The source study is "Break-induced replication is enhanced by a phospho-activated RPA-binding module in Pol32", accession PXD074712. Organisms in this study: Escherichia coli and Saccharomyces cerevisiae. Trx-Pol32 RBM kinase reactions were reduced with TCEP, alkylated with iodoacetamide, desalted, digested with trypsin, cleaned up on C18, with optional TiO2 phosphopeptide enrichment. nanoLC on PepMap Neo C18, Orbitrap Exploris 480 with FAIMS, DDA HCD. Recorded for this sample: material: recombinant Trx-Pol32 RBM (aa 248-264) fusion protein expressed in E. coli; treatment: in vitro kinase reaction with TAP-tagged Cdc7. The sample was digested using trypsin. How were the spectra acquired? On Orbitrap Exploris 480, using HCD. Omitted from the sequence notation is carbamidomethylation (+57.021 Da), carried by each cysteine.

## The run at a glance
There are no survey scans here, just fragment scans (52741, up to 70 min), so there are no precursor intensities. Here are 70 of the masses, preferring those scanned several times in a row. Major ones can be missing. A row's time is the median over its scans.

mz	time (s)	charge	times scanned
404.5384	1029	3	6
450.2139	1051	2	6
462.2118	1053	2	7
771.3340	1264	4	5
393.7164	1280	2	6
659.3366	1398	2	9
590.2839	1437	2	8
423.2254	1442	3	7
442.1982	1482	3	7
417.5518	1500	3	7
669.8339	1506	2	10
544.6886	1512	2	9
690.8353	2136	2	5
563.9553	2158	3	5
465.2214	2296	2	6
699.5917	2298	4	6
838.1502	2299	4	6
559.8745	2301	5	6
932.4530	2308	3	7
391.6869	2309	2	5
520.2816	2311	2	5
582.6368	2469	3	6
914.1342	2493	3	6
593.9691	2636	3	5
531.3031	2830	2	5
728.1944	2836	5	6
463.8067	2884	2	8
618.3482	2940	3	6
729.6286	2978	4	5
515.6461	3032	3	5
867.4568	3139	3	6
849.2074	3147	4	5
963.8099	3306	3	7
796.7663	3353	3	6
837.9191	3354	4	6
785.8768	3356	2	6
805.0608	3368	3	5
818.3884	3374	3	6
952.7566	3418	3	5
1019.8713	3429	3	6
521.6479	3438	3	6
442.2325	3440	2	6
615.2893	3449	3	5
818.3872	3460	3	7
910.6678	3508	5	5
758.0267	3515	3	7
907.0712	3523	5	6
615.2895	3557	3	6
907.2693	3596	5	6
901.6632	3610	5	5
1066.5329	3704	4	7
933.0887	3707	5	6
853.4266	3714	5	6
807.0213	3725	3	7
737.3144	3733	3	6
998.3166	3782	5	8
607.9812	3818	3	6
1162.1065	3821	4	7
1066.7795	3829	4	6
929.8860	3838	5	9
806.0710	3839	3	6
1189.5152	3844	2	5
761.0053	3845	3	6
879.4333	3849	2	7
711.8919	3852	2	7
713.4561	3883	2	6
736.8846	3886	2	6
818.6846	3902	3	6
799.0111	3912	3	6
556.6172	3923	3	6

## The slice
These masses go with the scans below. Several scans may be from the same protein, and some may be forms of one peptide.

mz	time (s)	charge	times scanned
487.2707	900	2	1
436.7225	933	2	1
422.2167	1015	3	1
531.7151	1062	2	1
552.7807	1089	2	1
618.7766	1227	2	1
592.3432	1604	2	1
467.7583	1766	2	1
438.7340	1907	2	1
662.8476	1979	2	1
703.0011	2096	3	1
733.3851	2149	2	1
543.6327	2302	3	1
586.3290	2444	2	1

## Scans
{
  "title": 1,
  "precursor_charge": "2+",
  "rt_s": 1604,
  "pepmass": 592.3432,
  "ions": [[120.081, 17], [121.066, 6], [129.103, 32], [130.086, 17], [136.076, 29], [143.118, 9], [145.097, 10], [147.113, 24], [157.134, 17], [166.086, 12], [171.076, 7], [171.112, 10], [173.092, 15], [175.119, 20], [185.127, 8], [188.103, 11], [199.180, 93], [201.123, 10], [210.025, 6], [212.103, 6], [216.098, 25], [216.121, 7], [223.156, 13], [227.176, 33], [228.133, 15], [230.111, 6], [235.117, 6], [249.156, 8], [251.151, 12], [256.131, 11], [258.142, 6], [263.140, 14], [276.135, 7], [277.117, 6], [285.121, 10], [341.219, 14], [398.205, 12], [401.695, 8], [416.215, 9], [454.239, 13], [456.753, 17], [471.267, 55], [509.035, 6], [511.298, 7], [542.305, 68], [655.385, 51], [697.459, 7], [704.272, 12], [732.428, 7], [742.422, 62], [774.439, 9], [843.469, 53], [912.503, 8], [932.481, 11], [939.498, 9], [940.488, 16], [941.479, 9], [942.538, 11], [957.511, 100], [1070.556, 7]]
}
Assignments: [(175.119, "y1"), (471.267, "y4"), (542.305, "y5"), (655.385, "y6"), (742.422, "y7"), (843.469, "y8"), (957.511, "y9"), (227.176, "b2"), (341.219, "b3"), (454.239, "y4-NH3"), (263.140, "y5-NH3^2"), (939.498, "y9-H2O"), (940.488, "y9-NH3"), (199.180, "a2"), (157.134, "int(IA-CO)"), (185.127, "int(IA)"), (188.103, "int(NT-CO)"), (201.123, "int(SI)"), (216.098, "int(NT)"), (228.133, "int(IN)"), (416.215, "int(INTS)")]
Matches:
1) LINTSIAPAQR [0.99]
Protein: UPF0352 protein YejL (yejL, P0AD26)

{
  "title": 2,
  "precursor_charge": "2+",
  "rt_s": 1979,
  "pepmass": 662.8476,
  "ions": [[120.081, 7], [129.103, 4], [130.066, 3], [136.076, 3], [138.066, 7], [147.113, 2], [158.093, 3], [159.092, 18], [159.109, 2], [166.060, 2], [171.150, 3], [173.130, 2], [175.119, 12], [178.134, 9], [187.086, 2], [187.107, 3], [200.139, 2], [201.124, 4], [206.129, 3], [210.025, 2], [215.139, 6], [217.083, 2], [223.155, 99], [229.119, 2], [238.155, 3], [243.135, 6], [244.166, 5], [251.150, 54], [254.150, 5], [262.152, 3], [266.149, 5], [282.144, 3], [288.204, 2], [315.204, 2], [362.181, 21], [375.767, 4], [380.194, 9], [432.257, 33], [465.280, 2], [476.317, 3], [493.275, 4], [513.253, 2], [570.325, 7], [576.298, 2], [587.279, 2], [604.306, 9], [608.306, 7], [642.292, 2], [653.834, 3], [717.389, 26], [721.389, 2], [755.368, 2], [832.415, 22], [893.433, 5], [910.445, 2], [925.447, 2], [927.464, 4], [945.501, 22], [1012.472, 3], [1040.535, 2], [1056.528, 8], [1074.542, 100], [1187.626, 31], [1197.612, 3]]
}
Assignments: [(175.119, "y1"), (288.204, "y2"), (432.257, "y4"), (604.306, "y6"), (717.389, "y7"), (832.415, "y8"), (945.501, "y9"), (1074.542, "y10"), (1187.626, "y11"), (251.150, "b2"), (380.194, "b3"), (493.275, "b4"), (608.306, "b5"), (721.389, "b6"), (893.433, "b8"), (158.093, "y1-NH3"), (587.279, "y6-NH3"), (1056.528, "y10-H2O"), (362.181, "b3-H2O"), (223.155, "a2"), (465.280, "a4"), (201.124, "int(ID-CO)"), (215.139, "int(IE-CO)"), (229.119, "int(ID)"), (243.135, "int(IE)")]
Matches:
1) HIEIDLGDSGLR [0.99]
Protein: Sulfite reductase [NADPH] flavoprotein alpha-component (cysJ, Q8X7U1)

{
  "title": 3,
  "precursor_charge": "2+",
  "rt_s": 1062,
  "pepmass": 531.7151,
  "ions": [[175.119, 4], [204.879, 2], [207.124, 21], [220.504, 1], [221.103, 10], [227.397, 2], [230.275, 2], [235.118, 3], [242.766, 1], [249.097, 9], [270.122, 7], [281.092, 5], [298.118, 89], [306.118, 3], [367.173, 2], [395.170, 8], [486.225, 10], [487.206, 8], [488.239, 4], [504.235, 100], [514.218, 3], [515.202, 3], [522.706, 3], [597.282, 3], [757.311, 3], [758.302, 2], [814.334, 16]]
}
Assignments: [(175.119, "y1"), (597.282, "y4"), (757.311, "y5"), (814.334, "y6"), (249.097, "b2"), (306.118, "b3"), (221.103, "a2"), (522.706, "precursor-H2O^2")]
Matches:
1) [-17.0265]-QHGCCYVR [0.99]
Protein: Protein InaA (inaA, P27294)

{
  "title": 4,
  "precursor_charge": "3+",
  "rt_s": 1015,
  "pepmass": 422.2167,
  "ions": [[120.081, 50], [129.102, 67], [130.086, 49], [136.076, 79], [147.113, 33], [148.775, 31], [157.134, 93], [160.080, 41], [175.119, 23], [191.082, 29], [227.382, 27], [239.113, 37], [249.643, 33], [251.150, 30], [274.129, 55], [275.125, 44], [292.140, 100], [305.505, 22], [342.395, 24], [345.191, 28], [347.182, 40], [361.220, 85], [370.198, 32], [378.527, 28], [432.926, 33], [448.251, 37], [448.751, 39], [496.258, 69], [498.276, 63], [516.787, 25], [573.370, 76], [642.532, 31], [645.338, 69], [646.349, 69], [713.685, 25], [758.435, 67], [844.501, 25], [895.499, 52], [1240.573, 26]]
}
Assignments: [(175.119, "y1"), (361.220, "y3"), (498.276, "y4"), (249.643, "y4^2"), (645.338, "y5"), (758.435, "y6"), (895.499, "y7"), (448.251, "y7^2"), (516.787, "y8^2"), (120.081, "F immonium"), (448.751, "y7^2+i")]
Matches:
1) MTHHLFHSVR [0.99]
Protein: Protein InaA (inaA, P27294)

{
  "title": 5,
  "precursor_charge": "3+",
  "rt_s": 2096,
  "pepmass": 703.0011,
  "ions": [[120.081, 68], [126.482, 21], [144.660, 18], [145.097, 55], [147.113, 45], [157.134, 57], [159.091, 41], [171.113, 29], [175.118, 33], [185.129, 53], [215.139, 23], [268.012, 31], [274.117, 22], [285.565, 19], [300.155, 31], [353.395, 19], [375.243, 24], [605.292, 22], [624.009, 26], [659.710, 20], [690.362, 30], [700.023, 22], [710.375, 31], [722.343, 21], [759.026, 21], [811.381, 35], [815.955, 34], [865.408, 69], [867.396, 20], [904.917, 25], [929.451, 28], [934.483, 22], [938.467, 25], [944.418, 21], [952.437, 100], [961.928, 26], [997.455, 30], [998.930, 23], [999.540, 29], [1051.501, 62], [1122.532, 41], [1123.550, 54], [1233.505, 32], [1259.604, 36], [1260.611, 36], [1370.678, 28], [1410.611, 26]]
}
Assignments: [(175.118, "y1"), (605.292, "y5"), (865.408, "y7"), (952.437, "y8"), (1051.501, "y9"), (1122.532, "y10"), (1259.604, "y11"), (811.381, "y14^2"), (961.928, "y16^2"), (997.455, "y17^2"), (185.129, "b2"), (300.155, "b3"), (157.134, "a2"), (171.113, "int(AV)"), (159.091, "W immonium"), (1260.611, "y11+i")]
Matches:
1) IADWYAQHAVSPYSDEVR [0.99]
Protein: Protein InaA (inaA, P27294)

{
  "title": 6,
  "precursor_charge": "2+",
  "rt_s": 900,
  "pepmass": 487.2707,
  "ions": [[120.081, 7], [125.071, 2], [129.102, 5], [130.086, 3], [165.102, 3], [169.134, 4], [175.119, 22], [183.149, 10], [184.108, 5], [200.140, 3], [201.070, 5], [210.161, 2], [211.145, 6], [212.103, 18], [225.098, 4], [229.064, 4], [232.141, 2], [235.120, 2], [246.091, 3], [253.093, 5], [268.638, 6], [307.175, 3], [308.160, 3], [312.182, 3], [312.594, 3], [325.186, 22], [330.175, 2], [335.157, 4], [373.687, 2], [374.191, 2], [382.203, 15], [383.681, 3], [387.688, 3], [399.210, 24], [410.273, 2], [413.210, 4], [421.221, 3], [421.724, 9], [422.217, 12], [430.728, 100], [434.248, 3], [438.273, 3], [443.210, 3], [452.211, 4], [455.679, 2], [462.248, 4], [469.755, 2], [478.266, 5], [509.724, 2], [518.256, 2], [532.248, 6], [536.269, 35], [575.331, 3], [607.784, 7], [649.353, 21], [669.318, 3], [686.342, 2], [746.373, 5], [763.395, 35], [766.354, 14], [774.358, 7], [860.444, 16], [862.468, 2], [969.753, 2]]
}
Assignments: [(175.119, "y1"), (399.210, "y3"), (536.269, "y4"), (268.638, "y4^2"), (763.395, "y6"), (382.203, "y6^2"), (860.444, "y7"), (430.728, "y7^2"), (211.145, "b2"), (438.273, "b4"), (575.331, "b5"), (518.256, "y4-H2O"), (746.373, "y6-NH3"), (373.687, "y6-NH3^2"), (421.724, "y7-H2O^2"), (422.217, "y7-NH3^2"), (183.149, "a2"), (410.273, "a4"), (478.266, "precursor-H2O^2"), (225.098, "int(HS)"), (325.186, "int(PIN)"), (462.248, "int(PINH)"), (686.342, "int(PINHHS)")]
Matches:
1) IPINHHSR [0.50]

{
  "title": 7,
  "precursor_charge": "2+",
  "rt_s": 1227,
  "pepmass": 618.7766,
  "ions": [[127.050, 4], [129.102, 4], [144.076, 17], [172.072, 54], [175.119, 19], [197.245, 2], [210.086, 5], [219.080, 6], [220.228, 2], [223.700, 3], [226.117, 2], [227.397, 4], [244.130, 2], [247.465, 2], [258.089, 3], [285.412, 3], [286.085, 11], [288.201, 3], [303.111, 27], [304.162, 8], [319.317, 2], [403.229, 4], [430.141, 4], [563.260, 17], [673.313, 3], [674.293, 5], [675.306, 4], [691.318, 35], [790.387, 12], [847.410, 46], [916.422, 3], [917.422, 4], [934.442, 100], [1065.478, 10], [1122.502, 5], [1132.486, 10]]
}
Assignments: [(175.119, "y1"), (304.162, "y2"), (403.229, "y3"), (563.260, "y4"), (691.318, "y5"), (790.387, "y6"), (847.410, "y7"), (934.442, "y8"), (1065.478, "y9"), (1122.502, "y10"), (172.072, "b2"), (303.111, "b3"), (674.293, "b7"), (673.313, "y5-H2O"), (916.422, "y8-H2O"), (917.422, "y8-NH3"), (286.085, "b3-NH3"), (430.141, "b5-NH3"), (144.076, "a2"), (219.080, "int(MS)"), (226.117, "int(SGV-H2O)"), (244.130, "int(SGV)")]
Matches:
1) NGMSGVQCVER [0.99]
Protein: Protein InaA (inaA, P27294)

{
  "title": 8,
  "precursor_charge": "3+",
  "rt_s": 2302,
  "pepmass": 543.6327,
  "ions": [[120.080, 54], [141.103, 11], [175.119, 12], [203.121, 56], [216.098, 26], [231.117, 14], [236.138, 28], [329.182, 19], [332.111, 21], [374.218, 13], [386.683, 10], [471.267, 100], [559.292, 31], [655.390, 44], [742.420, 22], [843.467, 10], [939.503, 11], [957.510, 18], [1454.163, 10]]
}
Compared with scan 1, this peptide measures about 445.20 Da heavier. Shared peaks include scan 1's y1, y4, y6, y7, y8 and y9.
Assignments: [(175.119, "y1"), (374.218, "y3"), (471.267, "y4"), (236.138, "y4^2"), (655.390, "y6"), (742.420, "y7"), (843.467, "y8"), (957.510, "y9"), (231.117, "b2"), (559.292, "b5"), (939.503, "y9-H2O"), (203.121, "a2"), (216.098, "int(TN)"), (329.182, "int(TNL)")]
Matches:
1) MVTNLINTSIAPAQR [0.99]
Protein: UPF0352 protein YejL (yejL, P0AD26)

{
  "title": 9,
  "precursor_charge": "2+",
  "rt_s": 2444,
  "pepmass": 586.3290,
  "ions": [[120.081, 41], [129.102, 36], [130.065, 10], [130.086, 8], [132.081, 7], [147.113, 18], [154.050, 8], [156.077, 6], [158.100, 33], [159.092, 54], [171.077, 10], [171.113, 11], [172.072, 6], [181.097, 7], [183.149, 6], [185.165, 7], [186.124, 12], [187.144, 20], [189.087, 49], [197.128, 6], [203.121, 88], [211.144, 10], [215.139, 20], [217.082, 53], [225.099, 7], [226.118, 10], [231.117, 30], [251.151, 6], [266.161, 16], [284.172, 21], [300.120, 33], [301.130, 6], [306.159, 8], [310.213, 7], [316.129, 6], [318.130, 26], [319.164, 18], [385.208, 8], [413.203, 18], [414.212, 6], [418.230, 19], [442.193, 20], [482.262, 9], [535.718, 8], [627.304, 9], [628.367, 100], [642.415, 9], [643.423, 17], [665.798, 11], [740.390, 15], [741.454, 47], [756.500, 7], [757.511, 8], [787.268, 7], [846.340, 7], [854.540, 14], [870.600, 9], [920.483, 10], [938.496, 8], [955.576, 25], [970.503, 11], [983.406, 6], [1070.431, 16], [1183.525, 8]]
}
Assignments: [(147.113, "y1"), (319.164, "y3"), (418.230, "y4"), (266.161, "y5^2"), (628.367, "y6"), (741.454, "y7"), (854.540, "y8"), (955.576, "y9"), (217.082, "b2"), (318.130, "b3"), (129.102, "y1-H2O"), (130.086, "y1-NH3"), (300.120, "b3-H2O"), (413.203, "b4-H2O"), (189.087, "a2"), (310.213, "int(PLV)"), (385.208, "int(LVGD)"), (482.262, "int(PLVGD)")]
Matches:
1) SETLLPLVGDK [0.90]
Protein: Sulfite reductase [NADPH] flavoprotein alpha-component (cysJ, Q8X7U1)

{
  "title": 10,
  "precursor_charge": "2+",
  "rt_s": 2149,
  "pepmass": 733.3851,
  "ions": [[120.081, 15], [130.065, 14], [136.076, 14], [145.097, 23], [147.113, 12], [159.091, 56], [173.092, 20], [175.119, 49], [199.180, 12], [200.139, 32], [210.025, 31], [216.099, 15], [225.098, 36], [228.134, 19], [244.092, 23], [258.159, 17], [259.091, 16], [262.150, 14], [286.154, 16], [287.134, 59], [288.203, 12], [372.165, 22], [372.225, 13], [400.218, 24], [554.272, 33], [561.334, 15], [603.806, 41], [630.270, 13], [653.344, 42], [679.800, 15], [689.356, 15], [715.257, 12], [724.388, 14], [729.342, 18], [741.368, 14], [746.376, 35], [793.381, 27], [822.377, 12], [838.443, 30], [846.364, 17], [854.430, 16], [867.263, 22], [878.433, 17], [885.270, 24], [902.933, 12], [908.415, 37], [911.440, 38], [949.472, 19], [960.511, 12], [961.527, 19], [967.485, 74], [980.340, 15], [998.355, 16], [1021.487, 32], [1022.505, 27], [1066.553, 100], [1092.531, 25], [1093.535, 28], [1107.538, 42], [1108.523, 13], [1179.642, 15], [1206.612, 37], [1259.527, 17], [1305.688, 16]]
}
Assignments: [(175.119, "y1"), (561.334, "y5"), (838.443, "y7"), (967.485, "y8"), (1066.553, "y9"), (1179.642, "y10"), (173.092, "b2"), (287.134, "b3"), (400.218, "b4"), (258.159, "y2-H2O"), (372.225, "y3-NH3"), (949.472, "y8-H2O"), (145.097, "a2"), (136.076, "Y immonium")]
Matches:
1) TANIVENYATLTR [0.98]
Protein: Sulfite reductase [NADPH] flavoprotein alpha-component (cysJ, Q8X7U1)

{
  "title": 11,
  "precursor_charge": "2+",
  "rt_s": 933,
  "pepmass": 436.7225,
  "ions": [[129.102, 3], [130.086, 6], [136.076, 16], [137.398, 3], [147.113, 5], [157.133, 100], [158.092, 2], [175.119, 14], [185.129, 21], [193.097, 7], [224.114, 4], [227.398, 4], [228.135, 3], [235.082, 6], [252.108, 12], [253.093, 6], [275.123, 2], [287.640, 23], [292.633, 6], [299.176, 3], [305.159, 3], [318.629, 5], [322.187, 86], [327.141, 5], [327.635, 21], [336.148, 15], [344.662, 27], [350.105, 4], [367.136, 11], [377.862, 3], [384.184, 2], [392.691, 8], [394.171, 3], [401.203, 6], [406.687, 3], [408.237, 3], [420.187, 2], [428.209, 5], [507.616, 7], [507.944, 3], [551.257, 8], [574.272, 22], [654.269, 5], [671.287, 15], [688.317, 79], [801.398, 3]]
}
Assignments: [(175.119, "y1"), (322.187, "y2"), (574.272, "y4"), (287.640, "y4^2"), (688.317, "y5"), (344.662, "y5^2"), (801.398, "y6"), (401.203, "y6^2"), (185.129, "b2"), (551.257, "b5"), (158.092, "y1-NH3"), (305.159, "y2-NH3"), (420.187, "y3-NH3"), (671.287, "y5-NH3"), (336.148, "y5-NH3^2"), (392.691, "y6-NH3^2"), (157.133, "a2"), (428.209, "precursor-NH3^2"), (224.114, "int(NH-CO)"), (228.135, "int(IN)"), (252.108, "int(NH)"), (253.093, "int(HD)"), (367.136, "int(NHD)")]
Matches:
1) AINHDFR [0.99]
Protein: Protein InaA (inaA, P27294)

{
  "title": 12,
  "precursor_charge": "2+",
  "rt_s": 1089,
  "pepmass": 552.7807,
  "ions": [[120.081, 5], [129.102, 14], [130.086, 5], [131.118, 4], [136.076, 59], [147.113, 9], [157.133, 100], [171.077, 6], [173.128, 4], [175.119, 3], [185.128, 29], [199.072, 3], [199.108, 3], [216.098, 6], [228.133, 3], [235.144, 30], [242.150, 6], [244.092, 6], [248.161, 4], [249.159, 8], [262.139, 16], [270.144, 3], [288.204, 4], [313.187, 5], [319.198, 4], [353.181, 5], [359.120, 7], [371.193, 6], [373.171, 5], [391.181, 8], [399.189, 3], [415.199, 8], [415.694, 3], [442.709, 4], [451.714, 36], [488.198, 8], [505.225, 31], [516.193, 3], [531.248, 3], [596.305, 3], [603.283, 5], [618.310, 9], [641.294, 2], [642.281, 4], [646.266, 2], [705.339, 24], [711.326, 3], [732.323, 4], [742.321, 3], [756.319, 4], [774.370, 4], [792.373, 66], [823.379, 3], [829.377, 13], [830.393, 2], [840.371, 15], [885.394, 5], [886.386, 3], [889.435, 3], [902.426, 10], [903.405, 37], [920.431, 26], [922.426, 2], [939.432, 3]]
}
Assignments: [(147.113, "y1"), (262.139, "y2"), (391.181, "y3"), (505.225, "y4"), (618.310, "y5"), (705.339, "y6"), (792.373, "y7"), (920.431, "y8"), (185.128, "b2"), (313.187, "b3"), (129.102, "y1-H2O"), (130.086, "y1-NH3"), (373.171, "y3-H2O"), (488.198, "y4-NH3"), (902.426, "y8-H2O"), (903.405, "y8-NH3"), (451.714, "y8-H2O^2"), (157.133, "a2"), (216.098, "int(QS)"), (228.133, "int(IN)"), (242.150, "int(LQ)"), (244.092, "int(NE)"), (359.120, "int(NED)")]
Matches:
1) ALQSSINEDK [0.99]
Protein: UPF0352 protein YejL (yejL, P0AD26)

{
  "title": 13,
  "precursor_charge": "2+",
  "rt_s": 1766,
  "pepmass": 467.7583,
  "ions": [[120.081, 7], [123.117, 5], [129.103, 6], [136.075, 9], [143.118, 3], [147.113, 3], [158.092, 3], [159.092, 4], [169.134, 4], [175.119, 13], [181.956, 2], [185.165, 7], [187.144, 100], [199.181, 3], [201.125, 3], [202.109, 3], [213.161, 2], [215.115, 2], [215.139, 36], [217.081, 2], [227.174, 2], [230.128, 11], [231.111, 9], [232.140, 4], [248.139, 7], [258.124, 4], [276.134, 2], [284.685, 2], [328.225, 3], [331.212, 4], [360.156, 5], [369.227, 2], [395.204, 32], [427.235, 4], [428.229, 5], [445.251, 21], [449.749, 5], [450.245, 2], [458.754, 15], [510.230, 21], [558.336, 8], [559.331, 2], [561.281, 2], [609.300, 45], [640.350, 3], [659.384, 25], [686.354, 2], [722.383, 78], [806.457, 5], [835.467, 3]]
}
Assignments: [(175.119, "y1"), (232.140, "y2"), (331.212, "y3"), (445.251, "y4"), (558.336, "y5"), (659.384, "y6"), (806.457, "y7"), (276.134, "b2"), (158.092, "y1-NH3"), (215.115, "y2-NH3"), (428.229, "y4-NH3"), (258.124, "b2-H2O"), (360.156, "b3-NH3"), (686.354, "b6-NH3"), (248.139, "a2"), (458.754, "precursor-H2O^2"), (120.081, "F immonium")]
Matches:
1) QFTINVGR [0.99]
Protein: Outer-membrane lipoprotein carrier protein (lolA, P61318)

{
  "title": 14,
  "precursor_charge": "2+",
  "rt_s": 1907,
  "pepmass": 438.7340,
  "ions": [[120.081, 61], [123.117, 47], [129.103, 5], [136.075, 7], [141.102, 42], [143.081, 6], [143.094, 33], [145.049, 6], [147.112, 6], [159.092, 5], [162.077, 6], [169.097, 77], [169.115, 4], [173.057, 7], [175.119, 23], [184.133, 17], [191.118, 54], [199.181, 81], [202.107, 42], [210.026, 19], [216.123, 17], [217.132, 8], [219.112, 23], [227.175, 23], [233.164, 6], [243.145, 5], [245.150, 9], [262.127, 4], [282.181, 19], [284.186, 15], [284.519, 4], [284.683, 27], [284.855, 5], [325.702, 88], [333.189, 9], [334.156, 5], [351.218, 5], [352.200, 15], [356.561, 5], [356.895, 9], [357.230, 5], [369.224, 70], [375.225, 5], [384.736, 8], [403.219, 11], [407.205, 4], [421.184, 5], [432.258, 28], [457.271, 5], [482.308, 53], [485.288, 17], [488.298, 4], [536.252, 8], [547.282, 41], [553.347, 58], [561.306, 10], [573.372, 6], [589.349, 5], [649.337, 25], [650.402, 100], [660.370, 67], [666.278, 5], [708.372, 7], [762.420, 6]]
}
Assignments: [(147.112, "y1"), (375.225, "y3"), (561.306, "y4"), (708.372, "y5"), (403.219, "y6^2"), (169.097, "b2"), (129.103, "y1-H2O"), (141.102, "a2"), (120.081, "F immonium"), (159.092, "W immonium")]
Matches:
1) APFWVEK [0.95]
Protein: Probable protein kinase UbiB (ubiB, P0A6A1)

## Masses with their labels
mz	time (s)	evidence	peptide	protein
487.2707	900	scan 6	IPINHHSR (uncertain)	-
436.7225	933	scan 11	AINHDFR	inaA
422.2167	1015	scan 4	MTHHLFHSVR	inaA
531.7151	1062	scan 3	[-17.0265]-QHGCCYVR	inaA
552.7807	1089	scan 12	ALQSSINEDK	yejL
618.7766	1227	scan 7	NGMSGVQCVER	inaA
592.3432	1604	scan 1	LINTSIAPAQR	yejL
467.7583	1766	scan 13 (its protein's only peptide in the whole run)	QFTINVGR	lolA (rests on one peptide)
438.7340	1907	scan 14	APFWVEK	ubiB
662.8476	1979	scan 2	HIEIDLGDSGLR	cysJ
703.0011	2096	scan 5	IADWYAQHAVSPYSDEVR	inaA
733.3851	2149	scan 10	TANIVENYATLTR	cysJ
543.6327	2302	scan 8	MVTNLINTSIAPAQR	yejL
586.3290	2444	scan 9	SETLLPLVGDK	cysJ

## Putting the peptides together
- Scans 1, 8 and 12: 3 peptides of UPF0352 protein YejL (yejL, P0AD26). These scans cover residues 40-54 and 64-73 of its 75 residues.
- Scans 2, 9 and 10: 3 peptides of Sulfite reductase [NADPH] flavoprotein alpha-component (cysJ, Q8X7U1). These scans cover residues 258-269 and 325-348 of its 599 residues.
- Scans 3, 4, 5, 7 and 11: 5 peptides of Protein InaA (inaA, P27294). These scans cover residues 29-39, 49-58, 113-130, 150-157 and 186-192 of its 216 residues.